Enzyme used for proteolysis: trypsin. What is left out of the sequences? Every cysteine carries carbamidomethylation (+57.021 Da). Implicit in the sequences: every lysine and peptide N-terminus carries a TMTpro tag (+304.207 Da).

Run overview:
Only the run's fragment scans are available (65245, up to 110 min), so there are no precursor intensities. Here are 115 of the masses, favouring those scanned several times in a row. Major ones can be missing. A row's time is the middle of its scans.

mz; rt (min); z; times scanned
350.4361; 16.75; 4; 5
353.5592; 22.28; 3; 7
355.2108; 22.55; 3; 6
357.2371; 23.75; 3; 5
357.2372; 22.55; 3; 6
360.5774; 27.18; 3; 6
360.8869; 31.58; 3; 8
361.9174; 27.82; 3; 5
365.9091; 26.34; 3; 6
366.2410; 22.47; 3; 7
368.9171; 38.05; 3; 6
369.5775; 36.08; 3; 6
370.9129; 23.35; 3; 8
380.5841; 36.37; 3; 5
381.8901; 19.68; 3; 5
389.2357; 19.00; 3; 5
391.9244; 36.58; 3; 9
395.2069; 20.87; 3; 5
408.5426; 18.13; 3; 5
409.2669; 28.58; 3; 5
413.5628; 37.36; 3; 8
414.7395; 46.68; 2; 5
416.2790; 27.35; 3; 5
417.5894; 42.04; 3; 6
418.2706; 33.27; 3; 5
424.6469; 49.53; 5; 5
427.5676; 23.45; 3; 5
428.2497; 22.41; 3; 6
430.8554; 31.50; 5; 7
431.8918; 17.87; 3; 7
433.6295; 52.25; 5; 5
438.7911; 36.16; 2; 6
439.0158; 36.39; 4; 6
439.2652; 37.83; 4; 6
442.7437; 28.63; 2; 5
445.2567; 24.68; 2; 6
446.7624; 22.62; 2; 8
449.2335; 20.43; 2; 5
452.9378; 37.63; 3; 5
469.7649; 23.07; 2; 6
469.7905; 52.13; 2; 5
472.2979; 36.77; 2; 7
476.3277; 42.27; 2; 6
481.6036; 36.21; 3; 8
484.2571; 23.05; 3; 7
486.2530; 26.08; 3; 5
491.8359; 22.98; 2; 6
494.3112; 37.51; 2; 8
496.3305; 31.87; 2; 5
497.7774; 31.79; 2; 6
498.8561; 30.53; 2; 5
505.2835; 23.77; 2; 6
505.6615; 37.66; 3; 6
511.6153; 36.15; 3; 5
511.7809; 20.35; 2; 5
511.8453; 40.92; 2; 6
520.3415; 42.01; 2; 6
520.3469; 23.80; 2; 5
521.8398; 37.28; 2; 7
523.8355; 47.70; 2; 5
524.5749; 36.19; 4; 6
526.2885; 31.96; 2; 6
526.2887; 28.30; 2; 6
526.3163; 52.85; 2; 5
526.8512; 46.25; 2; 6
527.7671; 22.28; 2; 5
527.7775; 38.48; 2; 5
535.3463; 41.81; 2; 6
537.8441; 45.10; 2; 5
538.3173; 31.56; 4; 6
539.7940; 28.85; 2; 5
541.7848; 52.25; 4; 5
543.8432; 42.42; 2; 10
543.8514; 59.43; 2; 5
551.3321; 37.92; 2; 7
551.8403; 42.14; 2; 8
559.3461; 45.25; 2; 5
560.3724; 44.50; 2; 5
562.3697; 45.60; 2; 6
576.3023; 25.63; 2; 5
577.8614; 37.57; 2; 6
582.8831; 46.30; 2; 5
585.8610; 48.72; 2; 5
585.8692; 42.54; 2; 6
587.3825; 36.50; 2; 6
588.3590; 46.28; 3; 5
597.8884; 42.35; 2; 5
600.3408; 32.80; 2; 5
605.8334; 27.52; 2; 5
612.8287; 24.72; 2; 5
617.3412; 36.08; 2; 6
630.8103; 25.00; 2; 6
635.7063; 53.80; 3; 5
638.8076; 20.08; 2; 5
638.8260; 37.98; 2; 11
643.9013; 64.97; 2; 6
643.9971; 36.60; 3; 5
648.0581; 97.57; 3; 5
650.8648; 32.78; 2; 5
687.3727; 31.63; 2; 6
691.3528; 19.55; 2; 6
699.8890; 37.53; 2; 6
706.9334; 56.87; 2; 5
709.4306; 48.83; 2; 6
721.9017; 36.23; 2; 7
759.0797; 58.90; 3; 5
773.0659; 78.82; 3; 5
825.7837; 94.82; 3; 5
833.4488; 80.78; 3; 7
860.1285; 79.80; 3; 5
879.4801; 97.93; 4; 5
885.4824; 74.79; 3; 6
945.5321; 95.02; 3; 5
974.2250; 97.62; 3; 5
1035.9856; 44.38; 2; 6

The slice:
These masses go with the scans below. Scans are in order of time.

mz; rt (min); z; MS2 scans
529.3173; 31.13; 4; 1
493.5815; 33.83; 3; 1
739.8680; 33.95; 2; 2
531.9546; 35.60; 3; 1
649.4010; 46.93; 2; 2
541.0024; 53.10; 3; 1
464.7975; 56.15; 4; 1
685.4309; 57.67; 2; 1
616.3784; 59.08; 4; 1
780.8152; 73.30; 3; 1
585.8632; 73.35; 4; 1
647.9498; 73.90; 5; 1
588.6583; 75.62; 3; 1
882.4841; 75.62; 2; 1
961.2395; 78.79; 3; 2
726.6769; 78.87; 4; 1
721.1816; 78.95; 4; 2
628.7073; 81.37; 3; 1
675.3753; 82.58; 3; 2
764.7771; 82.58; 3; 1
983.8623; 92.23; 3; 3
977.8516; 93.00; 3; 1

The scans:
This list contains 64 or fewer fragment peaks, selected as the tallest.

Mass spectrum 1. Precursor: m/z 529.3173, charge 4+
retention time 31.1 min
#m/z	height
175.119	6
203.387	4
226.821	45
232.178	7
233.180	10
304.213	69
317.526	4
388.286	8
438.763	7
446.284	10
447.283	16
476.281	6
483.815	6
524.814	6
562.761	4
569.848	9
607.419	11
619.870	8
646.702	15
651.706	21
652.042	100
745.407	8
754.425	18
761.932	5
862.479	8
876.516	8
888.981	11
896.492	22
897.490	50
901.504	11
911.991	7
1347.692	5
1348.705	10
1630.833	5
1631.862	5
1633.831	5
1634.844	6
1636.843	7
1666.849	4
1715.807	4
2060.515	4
Labelled peaks: y1 175.119; y2 607.419; y2++ 304.213; y5 876.516; y5++ 438.763; b3++ 483.815; b6++ 619.870; b9++ 754.425; precursor-H2O++++ 524.814
First choice: QKTNGTPGDKR
Chance of being right: 90%

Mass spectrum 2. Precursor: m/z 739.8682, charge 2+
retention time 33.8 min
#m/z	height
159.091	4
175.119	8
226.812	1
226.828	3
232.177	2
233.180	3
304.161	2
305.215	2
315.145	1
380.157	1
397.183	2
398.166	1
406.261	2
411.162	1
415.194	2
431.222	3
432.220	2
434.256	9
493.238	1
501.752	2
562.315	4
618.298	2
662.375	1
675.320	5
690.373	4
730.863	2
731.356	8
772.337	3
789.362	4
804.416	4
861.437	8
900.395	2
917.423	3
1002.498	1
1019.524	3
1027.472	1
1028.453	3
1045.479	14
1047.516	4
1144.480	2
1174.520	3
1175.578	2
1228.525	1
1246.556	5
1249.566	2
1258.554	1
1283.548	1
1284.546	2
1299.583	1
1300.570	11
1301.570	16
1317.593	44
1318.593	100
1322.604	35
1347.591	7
Labelled peaks: y1 175.119; y2 304.161; y3 432.220; y4 618.298; y5 675.320; y6 789.362; y7 917.423; y8 1045.479; b1 434.256; b2 562.315; b3 690.373; b4 804.416; b5 861.437; b6 1047.516; b7 1175.578; y3-NH3 415.194; y6-NH3 772.337; y7-NH3 900.395; y8-H2O 1027.472; y8-NH3 1028.453; a1 406.261; a3 662.375; a6 1019.524; precursor-H2O++ 730.863; precursor-NH3++ 731.356; immonium W 159.091; whole tag 305.215
First choice: EQQNGWQER
Chance of being right: 99%

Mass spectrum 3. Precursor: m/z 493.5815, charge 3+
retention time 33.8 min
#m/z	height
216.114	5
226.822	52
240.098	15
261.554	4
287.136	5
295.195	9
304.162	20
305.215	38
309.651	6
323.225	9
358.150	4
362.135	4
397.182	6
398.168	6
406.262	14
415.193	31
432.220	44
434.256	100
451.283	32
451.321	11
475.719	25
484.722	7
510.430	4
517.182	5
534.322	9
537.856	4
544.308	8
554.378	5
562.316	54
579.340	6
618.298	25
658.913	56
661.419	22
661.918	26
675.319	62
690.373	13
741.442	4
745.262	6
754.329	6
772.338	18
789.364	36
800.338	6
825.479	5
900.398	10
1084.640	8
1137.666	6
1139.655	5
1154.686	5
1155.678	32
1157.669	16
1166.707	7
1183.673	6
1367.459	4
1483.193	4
Same neutral mass as scan 2, at another charge and at about the same time. The peaks in common include scan 2's b1, b2, b3, y2, y3, y4, y5 and y6.
Labelled peaks: y2 304.162; y3 432.220; y4 618.298; y4++ 309.651; y5 675.319; y6 789.364; b1 434.256; b2 562.316; b3 690.373; y2-NH3 287.136; y3-NH3 415.193; y6-NH3 772.338; y7-NH3 900.398; b2-H2O 544.308; a1 406.262; a2 534.322; int NGW 358.150; whole tag 305.215
First choice: EQQNGWQER
Chance of being right: 99%

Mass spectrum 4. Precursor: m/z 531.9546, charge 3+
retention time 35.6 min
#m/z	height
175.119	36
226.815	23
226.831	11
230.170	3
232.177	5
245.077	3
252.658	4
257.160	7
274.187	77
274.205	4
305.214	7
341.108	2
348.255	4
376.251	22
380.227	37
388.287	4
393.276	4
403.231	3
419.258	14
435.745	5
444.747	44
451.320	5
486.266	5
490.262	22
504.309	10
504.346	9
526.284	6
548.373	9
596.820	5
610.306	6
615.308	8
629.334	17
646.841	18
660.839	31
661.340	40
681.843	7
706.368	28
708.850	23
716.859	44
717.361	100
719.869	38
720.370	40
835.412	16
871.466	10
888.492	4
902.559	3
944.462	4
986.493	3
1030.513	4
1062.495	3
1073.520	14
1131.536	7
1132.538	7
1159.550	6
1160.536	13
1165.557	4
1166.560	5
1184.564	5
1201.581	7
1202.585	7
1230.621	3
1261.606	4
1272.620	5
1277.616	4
Labelled peaks: y1 175.119; y2 274.187; y3 403.231; y4 490.262; y6++ 380.227; y7 888.492; y7++ 444.747; b1 376.251; b2 504.309; b4 706.368; b5 835.412; b9++ 660.839; y2-NH3 257.160; y5-NH3 629.334; y7-NH3 871.466; y7-H2O++ 435.745; y8-NH3 986.493; y9-NH3 1073.520; y10-NH3 1201.581; a1 348.255; precursor-NH3+++ 526.284; int DE 245.077; int ELRS 486.266; whole tag 305.214; b9++ isotope 661.340; y10-NH3 isotope 1202.585
First choice: AQSDELRSEVR
Chance of being right: 99%

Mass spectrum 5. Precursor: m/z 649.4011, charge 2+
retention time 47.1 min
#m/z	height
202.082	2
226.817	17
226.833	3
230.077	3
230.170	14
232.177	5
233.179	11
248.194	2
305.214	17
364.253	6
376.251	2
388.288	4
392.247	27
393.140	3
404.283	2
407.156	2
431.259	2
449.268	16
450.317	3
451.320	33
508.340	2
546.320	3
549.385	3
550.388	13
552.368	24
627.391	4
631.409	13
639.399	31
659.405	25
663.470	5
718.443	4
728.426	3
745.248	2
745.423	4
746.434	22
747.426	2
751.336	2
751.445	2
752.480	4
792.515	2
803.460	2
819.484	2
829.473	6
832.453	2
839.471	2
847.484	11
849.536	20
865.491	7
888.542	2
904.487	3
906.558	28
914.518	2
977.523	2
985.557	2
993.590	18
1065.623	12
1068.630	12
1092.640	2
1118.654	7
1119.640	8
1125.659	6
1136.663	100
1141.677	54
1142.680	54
Labelled peaks: y1 451.320; y2 552.368; y3 639.399; y4 752.480; y5 849.536; y6 906.558; b1 392.247; b2 449.268; b3 546.320; b4 659.405; b5 746.434; b6 847.484; y6-H2O 888.542; b2-H2O 431.259; b5-H2O 728.426; b6-H2O 829.473; a1 364.253; a4 631.409; a5 718.443; a6 819.484; whole tag 305.214
First choice: SGPLSTK
Chance of being right: 99%

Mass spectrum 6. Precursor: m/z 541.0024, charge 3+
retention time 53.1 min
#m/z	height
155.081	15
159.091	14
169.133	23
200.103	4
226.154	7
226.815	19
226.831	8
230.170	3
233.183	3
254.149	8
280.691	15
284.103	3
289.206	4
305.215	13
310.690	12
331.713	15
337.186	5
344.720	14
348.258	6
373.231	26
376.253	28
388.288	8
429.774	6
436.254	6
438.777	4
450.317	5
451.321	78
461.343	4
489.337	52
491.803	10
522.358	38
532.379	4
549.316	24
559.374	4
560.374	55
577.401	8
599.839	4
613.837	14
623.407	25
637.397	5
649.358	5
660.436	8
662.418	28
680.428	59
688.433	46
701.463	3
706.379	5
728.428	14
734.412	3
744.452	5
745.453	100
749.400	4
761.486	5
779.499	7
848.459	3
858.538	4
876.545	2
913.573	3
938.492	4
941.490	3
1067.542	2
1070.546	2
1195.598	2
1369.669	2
Labelled peaks: y1 451.321; y2 522.358; y3 623.407; y4 680.428; y5 779.499; y6 876.545; y6++ 438.777; b1 376.253; b2 489.337; b3 560.374; b4 688.433; b5 745.453; y4-H2O 662.418; y4-H2O++ 331.713; y5-H2O 761.486; y6-H2O 858.538; y6-H2O++ 429.774; b5-NH3 728.428; a1 348.258; a2 461.343; a3 532.379; a4 660.436; int GP 155.081; int AQ 200.103; int GPV 254.149; whole tag 305.215
First choice: ALAQGPVGTAK
Chance of being right: 99%

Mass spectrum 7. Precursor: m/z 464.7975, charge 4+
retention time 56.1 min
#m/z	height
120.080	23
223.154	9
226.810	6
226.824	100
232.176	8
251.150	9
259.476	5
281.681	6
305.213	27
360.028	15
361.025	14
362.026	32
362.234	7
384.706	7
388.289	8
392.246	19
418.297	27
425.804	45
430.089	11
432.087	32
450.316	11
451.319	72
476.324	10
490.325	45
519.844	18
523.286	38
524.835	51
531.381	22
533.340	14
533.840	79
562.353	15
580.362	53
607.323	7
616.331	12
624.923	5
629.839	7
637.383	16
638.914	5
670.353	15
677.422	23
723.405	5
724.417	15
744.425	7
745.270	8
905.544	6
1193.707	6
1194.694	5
Labelled peaks: y1 451.319; y2 580.362; b1 418.297; b2++ 425.804; b3++ 490.325; b4++ 533.840; b6++ 638.914; y2-H2O 562.353; y2-H2O++ 281.681; b4-H2O++ 524.835; whole tag 305.213
First choice: LKESPIEK
Chance of being right: 99%

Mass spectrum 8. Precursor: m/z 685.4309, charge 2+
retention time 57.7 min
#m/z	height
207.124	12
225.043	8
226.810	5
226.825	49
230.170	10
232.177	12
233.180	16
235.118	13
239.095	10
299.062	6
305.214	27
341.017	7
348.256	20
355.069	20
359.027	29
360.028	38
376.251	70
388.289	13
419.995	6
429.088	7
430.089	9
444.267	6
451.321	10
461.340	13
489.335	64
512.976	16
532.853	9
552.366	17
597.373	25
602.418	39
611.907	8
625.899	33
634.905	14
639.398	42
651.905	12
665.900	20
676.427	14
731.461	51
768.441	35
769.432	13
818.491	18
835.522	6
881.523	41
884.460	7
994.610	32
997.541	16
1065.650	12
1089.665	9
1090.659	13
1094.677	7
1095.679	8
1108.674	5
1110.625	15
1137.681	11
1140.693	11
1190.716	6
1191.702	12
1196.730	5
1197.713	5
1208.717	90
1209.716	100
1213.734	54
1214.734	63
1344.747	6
Labelled peaks: y2 552.366; y3 639.398; y4 768.441; y5 881.523; y6 994.610; b1 376.251; b2 489.335; b3 602.418; b4 731.461; b5 818.491; b6++ 625.899; a1 348.256; a2 461.340; precursor-H2O++ 676.427; whole tag 305.214
First choice: AILESKT
Chance of being right: 99%

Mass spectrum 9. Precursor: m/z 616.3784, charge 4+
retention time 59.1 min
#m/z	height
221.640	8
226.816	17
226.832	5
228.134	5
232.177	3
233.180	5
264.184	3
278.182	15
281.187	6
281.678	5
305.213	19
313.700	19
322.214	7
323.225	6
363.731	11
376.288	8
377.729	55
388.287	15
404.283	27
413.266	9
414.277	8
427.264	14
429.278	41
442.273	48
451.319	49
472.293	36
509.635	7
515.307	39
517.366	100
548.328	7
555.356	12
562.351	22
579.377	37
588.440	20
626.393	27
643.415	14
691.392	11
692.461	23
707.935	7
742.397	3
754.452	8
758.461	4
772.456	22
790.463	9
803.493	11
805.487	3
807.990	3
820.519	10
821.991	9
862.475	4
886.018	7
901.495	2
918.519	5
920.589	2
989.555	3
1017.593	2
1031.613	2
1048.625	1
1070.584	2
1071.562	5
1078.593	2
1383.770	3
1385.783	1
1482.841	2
Labelled peaks: y1 451.319; y2 579.377; y3 692.461; y4 820.519; y6 1048.625; y8++ 805.487; b1 442.273; b1++ 221.640; b2 555.356; b2++ 278.182; b3 626.393; b3++ 313.700; b4 754.452; b4++ 377.729; b5++ 427.264; b6++ 643.415; b6+++ 429.278; b7++ 707.935; b7+++ 472.293; b8++ 772.456; b8+++ 515.307; b9++ 821.991; b9+++ 548.328; b10++ 886.018; y2-NH3 562.351; y2-NH3++ 281.678; y4-NH3 803.493; y6-NH3 1031.613; a1 414.277; int QV 228.134; int KEE 691.392; int VKEE 790.463; whole tag 305.213
First choice: HLAQVKEEVQLQK
Chance of being right: 99%

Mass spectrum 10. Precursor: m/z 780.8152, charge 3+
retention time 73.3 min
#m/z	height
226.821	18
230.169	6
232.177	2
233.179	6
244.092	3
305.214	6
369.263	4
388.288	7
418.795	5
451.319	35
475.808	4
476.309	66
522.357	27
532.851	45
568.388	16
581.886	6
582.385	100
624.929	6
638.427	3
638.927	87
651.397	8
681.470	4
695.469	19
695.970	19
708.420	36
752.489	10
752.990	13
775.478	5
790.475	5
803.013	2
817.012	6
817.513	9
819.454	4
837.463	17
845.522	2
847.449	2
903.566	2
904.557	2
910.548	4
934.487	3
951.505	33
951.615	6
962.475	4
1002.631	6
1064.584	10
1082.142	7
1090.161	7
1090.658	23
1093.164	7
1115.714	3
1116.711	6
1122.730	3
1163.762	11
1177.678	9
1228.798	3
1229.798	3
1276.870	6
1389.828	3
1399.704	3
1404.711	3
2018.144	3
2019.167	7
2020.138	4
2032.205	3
Labelled peaks: y1 451.319; y2 522.357; y3 651.397; y4 708.420; y5 837.463; y6 951.505; y7 1064.584; y8 1177.678; y10 1389.828; b1++ 369.263; b2++ 418.795; b3 951.615; b3++ 476.309; b4++ 532.851; b5 1163.762; b5++ 582.385; b6++ 638.927; b7++ 695.469; b8++ 752.489; b9++ 817.012; b10++ 845.522; y5-H2O 819.454; y6-NH3 934.487; int NE 244.092; whole tag 305.214; b7++ isotope 695.970; b8++ isotope 752.990; b9++ isotope 817.513
First choice: KVDLVLINEGEAK
Chance of being right: 99%

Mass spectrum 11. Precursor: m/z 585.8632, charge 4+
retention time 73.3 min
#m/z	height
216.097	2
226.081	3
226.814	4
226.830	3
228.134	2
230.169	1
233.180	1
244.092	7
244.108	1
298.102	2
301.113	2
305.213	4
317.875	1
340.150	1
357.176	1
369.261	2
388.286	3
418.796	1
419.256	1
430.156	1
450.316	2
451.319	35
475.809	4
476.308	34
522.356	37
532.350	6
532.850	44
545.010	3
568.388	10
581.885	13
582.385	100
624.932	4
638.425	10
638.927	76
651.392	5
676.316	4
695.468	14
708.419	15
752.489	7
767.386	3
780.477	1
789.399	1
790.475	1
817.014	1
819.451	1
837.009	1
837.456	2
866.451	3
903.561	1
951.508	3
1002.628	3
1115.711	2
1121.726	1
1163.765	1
Same neutral mass as scan 10, in a different charge state and at about the same time. The peaks in common include scan 10's b8++, b9++, y1, y2, y3, y4, y5 and y6.
Labelled peaks: y1 451.319; y2 522.356; y3 651.392; y4 708.419; y5 837.456; y6 951.508; b1++ 369.261; b2++ 418.796; b3++ 476.308; b4++ 532.850; b5 1163.765; b5++ 582.385; b6++ 638.927; b7++ 695.468; b8++ 752.489; b9++ 817.014; y5-H2O 819.451; b10-NH3++ 837.009; int NE-CO 216.097; int NE-H2O 226.081; int IN 228.134; int NE 244.092; int NEG 301.113; int INE 357.176; int NEGE 430.156; whole tag 305.213
First choice: KVDLVLINEGEAK
Chance of being right: 99%

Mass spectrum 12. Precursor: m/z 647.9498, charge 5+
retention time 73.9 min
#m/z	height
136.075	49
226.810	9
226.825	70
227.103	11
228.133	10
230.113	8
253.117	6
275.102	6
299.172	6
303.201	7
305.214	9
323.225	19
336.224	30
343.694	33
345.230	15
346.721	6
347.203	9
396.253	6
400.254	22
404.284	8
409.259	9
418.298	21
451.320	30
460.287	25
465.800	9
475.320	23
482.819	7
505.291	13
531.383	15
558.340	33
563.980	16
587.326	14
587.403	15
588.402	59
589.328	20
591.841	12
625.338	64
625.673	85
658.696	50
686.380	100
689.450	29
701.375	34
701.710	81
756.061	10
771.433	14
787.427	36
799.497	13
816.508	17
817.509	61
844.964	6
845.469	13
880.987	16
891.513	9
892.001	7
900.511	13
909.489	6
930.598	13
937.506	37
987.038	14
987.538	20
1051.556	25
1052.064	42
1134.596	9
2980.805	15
Labelled peaks: no ion series assigned
First choice: unknown

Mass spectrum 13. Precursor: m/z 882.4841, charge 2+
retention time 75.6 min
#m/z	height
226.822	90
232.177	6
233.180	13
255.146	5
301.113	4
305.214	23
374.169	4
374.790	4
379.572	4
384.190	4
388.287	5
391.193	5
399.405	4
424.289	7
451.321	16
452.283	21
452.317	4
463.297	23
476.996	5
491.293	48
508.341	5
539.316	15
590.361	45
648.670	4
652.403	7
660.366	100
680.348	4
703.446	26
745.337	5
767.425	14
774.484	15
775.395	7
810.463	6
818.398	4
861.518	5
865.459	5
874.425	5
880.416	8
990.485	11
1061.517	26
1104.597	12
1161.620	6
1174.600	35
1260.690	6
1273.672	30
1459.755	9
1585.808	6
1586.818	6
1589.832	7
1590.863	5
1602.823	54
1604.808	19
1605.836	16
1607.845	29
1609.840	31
Labelled peaks: y3 391.193; y6 660.366; y7 775.395; y10 990.485; y11 1061.517; y12 1174.600; y13 1273.672; b1 491.293; b2 590.361; b3 703.446; b4 774.484; b5 861.518; b8 1104.597; b9 1161.620; b10 1260.690; y3-NH3 374.169; a1 463.297; int GADG 301.113; whole tag 305.214
First choice: WVIASGADGVITDR
Chance of being right: 99%

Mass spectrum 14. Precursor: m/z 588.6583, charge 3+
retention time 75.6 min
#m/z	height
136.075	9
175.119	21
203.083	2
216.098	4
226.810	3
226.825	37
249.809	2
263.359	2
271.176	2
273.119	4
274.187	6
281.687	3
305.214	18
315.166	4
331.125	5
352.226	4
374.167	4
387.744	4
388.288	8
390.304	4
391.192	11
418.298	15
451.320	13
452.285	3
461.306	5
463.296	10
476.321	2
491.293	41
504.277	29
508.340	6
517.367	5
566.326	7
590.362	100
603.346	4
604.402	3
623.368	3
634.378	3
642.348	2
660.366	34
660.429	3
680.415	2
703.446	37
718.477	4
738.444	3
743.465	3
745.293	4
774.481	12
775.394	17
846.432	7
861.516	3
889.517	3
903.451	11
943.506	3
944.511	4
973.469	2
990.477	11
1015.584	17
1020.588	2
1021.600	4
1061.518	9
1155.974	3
The same neutral mass as scan 13, at another charge and at about the same time. Shared peaks include scan 13's b3, b4, b5, y3, y6, y7, y10 and y11.
Labelled peaks: y1 175.119; y3 391.192; y4 504.277; y5 603.346; y6 660.366; y7 775.394; y8 846.432; y9 903.451; y10 990.477; y11 1061.518; b1 491.293; b2 590.362; b3 703.446; b4 774.481; b5 861.516; y2-NH3 273.119; y3-NH3 374.167; a1 463.296; int ASG 216.098; int SGAD 331.125; whole tag 305.214
First choice: WVIASGADGVITDR
Chance of being right: 99%

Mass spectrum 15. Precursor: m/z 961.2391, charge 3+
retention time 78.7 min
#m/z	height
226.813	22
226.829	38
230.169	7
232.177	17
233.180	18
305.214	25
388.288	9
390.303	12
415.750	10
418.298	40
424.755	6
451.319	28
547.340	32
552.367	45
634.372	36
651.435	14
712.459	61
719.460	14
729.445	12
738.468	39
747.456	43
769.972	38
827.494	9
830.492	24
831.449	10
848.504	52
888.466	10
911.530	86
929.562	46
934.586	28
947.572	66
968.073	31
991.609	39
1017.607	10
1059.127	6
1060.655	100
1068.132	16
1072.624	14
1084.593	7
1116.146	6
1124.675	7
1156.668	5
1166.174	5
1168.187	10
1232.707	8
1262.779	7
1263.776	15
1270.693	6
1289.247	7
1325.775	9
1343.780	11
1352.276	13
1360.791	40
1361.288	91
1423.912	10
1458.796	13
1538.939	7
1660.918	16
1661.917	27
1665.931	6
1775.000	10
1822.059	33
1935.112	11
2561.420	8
Labelled peaks: y1 451.319; y2 552.367; y3 651.435; y4 738.468; y6 934.586; y7 991.609; y8 1423.912; y8++ 712.459; y9 1538.939; y9++ 769.972; y12 1822.059; y12++ 911.530; y13++ 968.073; y14++ 1017.607; y15++ 1068.132; y16++ 1124.675; y17++ 1168.187; y18++ 1232.707; b1 418.298; b2 547.340; b3 634.372; b4 747.456; b5 848.504; b6 947.572; b7 1060.655; b10 1343.780; b11 1458.796; b15++ 1072.624; b16++ 1116.146; y15-H2O++ 1059.127; b4-H2O 729.445; b5-H2O 830.492; b6-H2O 929.562; b17-H2O++ 1156.668; a1 390.303; a4 719.460; int PADDK 831.449; whole tag 305.214
First choice: LESITVLPADDKGPVSVTK
Chance of being right: 99%

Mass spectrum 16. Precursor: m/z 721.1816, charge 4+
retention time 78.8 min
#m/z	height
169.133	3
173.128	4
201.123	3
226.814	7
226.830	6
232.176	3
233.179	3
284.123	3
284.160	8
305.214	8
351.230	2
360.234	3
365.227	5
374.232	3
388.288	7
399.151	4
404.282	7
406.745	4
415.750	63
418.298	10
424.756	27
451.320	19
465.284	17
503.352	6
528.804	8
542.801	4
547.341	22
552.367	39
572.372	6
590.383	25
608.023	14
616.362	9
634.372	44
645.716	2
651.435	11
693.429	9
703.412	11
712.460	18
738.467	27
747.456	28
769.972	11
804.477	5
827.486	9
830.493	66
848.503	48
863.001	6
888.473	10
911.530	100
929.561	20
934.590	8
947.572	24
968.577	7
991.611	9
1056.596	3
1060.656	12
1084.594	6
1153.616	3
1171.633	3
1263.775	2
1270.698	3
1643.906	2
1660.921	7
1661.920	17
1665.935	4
The same neutral mass as scan 15, in a different charge state and at about the same time. Recurring here: that scan's y2, y3, y4, y6, y7, y8++, y9++ and y12++.
Labelled peaks: y1 451.320; y2 552.367; y3 651.435; y4 738.467; y6 934.590; y7 991.611; y8++ 712.460; y9++ 769.972; y10++ 827.486; y11++ 863.001; y12++ 911.530; y12+++ 608.023; y13+++ 645.716; b1 418.298; b2 547.341; b3 634.372; b4 747.456; b5 848.503; b6 947.572; b7 1060.656; b3-H2O 616.362; b5-H2O 830.493; b6-H2O 929.561; int SI-CO 173.128; int SI 201.123; int PAD 284.123; int PVS 284.160; int PADD 399.151; int PADDKG 888.473; whole tag 305.214
First choice: LESITVLPADDKGPVSVTK
Chance of being right: 99%

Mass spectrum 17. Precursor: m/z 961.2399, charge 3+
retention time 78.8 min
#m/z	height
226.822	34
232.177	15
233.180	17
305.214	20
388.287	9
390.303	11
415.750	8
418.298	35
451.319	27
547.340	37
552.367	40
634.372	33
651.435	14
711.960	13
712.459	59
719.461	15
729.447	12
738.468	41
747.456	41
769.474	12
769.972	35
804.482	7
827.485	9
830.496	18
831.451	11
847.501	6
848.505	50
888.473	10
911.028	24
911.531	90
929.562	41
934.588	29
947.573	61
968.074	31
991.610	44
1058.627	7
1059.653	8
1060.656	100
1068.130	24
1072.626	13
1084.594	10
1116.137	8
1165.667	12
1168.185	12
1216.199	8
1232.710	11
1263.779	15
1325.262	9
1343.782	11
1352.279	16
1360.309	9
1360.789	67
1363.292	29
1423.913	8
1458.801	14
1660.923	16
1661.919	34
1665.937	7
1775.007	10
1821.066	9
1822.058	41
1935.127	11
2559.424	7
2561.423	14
The same neutral mass as scan 16, at another charge and at about the same time. Shared peaks include that scan's y3, y4, y6, y7, y8++, y9++, y10++ and y12++.
Labelled peaks: y1 451.319; y2 552.367; y3 651.435; y4 738.468; y6 934.588; y7 991.610; y8 1423.913; y8++ 712.459; y9++ 769.972; y10++ 827.485; y12 1822.058; y12++ 911.531; y13 1935.127; y13++ 968.074; y15++ 1068.130; y17++ 1168.185; y18++ 1232.710; b1 418.298; b2 547.340; b3 634.372; b4 747.456; b5 848.505; b6 947.573; b7 1060.656; b10 1343.782; b11 1458.801; b15++ 1072.626; b16++ 1116.137; b17++ 1165.667; b18++ 1216.199; b4-H2O 729.447; b5-H2O 830.496; b6-H2O 929.562; a1 390.303; a4 719.461; int PADDK 831.451; int PADDKG 888.473; whole tag 305.214
First choice: LESITVLPADDKGPVSVTK
Chance of being right: 99%

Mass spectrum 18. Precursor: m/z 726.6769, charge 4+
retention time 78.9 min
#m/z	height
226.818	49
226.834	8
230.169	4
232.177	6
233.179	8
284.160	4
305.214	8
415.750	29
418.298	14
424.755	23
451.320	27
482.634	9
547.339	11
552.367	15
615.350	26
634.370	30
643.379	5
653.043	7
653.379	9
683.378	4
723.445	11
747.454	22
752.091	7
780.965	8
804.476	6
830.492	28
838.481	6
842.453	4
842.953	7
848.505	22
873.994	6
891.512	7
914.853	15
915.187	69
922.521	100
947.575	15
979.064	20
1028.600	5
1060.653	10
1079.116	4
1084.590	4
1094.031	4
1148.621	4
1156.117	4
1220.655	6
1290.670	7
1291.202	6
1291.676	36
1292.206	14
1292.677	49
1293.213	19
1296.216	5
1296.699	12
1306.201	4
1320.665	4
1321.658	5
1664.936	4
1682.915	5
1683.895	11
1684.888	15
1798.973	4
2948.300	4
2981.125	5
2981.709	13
Labelled peaks: no ion series assigned
First choice: unassigned

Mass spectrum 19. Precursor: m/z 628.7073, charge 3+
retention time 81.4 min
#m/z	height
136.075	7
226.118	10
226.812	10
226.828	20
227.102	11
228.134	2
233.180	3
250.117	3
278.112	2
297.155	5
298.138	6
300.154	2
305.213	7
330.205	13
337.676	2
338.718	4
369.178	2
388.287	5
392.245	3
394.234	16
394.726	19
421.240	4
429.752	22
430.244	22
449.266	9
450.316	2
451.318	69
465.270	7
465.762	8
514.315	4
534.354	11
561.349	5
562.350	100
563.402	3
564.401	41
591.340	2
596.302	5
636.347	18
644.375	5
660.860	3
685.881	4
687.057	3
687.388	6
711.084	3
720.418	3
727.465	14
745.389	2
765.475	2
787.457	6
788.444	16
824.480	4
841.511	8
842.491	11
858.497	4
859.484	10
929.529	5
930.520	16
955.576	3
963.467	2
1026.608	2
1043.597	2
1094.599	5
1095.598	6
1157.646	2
Labelled peaks: y1 451.318; y2 564.401; y3 727.465; y4 841.511; b1 392.245; b2 449.266; b3 562.350; b5 788.444; b6 859.484; b7 930.520; b8 1043.597; b9 1157.646; y4-NH3 824.480; a3 534.354; int PQ[+0.9840] 227.102; int LN 228.134; int NY-CO 250.117; int NY 278.112; int PQ[+0.9840]A 298.138; int PQ[+0.9840]AA 369.178; int PQ[+0.9840]AALN 596.302; immonium Y 136.075; whole tag 305.213
First choice: SGLPQ[+0.9840]AALNYIK
Chance of being right: 50%
Could also be: SGLPQAALN[+0.9840]YIK, probability 45%
The site of the modification is ambiguous.

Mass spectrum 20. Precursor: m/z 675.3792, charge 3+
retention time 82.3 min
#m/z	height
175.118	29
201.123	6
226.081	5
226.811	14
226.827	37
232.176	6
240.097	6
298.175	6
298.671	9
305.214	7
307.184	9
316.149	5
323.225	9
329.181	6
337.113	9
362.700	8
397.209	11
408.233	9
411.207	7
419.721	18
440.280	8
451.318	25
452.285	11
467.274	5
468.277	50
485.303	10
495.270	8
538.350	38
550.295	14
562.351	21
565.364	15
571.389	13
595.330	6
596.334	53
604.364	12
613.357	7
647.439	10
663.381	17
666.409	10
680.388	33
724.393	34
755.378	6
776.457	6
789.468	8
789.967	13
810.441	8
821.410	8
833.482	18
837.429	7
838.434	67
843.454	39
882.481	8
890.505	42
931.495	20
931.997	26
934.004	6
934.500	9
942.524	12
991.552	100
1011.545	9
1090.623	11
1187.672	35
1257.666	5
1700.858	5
Labelled peaks: y1 451.318; y2 538.350; y3 666.409; y5 882.481; b1 452.285; b2 565.364; b3 680.388; b4 843.454; b5 942.524; b8 1257.666; b6-H2O 1011.545; whole tag 305.214
First choice: FLN[+0.9840]YVSLDTQSK
Chance of being right: 99%

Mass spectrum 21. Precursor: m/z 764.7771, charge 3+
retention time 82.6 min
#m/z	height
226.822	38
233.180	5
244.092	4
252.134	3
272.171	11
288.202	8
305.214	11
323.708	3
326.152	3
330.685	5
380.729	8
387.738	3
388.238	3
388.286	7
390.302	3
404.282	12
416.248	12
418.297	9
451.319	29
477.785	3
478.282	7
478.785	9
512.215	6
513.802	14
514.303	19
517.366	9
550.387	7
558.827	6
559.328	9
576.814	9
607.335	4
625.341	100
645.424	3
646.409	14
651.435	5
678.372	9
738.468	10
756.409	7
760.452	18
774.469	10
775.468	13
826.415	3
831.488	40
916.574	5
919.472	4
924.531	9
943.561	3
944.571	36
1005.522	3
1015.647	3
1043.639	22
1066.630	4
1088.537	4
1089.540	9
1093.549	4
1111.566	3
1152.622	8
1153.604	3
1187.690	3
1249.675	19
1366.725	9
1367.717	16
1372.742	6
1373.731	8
Labelled peaks: y1 451.319; y2 550.387; y3 651.435; y4 738.468; y6 924.531; y8 1152.622; y8++ 576.814; y9 1249.675; y9++ 625.341; b1 404.282; b2 517.366; b3 646.409; b4 760.452; b5 831.488; b6 944.571; b7 1043.639; a6 916.574; a7 1015.647; int EN 244.092; int PPM 326.152; int PPMGE 512.215; whole tag 305.214
First choice: VLENALVPPMGESTVK
Chance of being right: 99%

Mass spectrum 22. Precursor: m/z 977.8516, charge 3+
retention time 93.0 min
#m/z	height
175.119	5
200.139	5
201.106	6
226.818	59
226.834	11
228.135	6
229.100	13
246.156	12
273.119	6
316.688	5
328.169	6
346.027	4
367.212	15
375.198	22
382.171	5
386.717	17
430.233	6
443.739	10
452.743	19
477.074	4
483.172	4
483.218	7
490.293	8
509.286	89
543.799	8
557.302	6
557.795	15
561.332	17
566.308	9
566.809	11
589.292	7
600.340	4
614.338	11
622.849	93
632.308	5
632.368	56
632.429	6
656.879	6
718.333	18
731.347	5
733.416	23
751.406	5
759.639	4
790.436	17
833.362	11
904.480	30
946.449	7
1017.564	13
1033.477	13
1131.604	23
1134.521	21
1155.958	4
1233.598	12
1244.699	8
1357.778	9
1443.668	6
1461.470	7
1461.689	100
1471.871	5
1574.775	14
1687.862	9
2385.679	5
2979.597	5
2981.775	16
Labelled peaks: y1 175.119; y2 246.156; y3 375.198; y5 589.292; y6 718.333; y7 833.362; y8 946.449; y9 1033.477; y10 1134.521; y11 1233.598; y13 1461.689; y13++ 731.347; y14 1574.775; y15 1687.862; b2 490.293; b3 561.332; b4 632.368; b5 733.416; b6 790.436; b7 904.480; b8 1017.564; b9 1131.604; b10 1244.699; b11 1357.778; y13-H2O 1443.668; int NL-CO 200.139; int PM-CO 201.106; int NL 228.135; int PM 229.100; int TGN 273.119; int PMV 328.169
First choice: ANAATGNLNILLPMVTSLDEVDEAR
Chance of being right: 99%

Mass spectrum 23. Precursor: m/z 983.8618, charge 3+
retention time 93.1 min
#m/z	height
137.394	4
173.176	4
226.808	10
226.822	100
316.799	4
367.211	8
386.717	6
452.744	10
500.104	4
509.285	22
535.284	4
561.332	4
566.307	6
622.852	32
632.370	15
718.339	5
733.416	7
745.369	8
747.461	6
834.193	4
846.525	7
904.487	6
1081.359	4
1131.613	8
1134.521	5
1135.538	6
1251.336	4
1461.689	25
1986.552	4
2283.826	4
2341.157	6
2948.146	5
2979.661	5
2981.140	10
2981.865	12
Labelled peaks: y6 718.339; y10 1134.521; b3 561.332; b4 632.370; b5 733.416; b7 904.487; b9 1131.613
First choice: ANAATGNLNILLPM[+15.9949]VTSLDEVDEAR at M+2
Chance of being right: 85%
Could also be: none of these, probability 15%

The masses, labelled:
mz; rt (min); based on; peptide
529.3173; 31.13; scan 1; QKTNGTPGDKR
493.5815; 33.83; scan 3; EQQNGWQER
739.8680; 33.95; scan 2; EQQNGWQER
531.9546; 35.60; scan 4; AQSDELRSEVR
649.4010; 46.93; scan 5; SGPLSTK
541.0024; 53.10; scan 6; ALAQGPVGTAK
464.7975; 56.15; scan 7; LKESPIEK
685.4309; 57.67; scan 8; AILESKT
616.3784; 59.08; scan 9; HLAQVKEEVQLQK
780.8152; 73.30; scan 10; KVDLVLINEGEAK
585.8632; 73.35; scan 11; KVDLVLINEGEAK
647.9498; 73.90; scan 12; unassigned
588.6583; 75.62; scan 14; WVIASGADGVITDR
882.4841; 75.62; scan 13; WVIASGADGVITDR
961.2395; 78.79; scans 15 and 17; LESITVLPADDKGPVSVTK
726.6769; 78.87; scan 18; unassigned
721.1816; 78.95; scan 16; LESITVLPADDKGPVSVTK
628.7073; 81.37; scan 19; SGLPQ[+0.9840]AALNYIK (site uncertain)
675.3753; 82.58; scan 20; FLN[+0.9840]YVSLDTQSK
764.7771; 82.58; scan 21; VLENALVPPMGESTVK
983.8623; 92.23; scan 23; ANAATGNLNILLPM[+15.9949]VTSLDEVDEAR at M+2
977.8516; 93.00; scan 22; ANAATGNLNILLPMVTSLDEVDEAR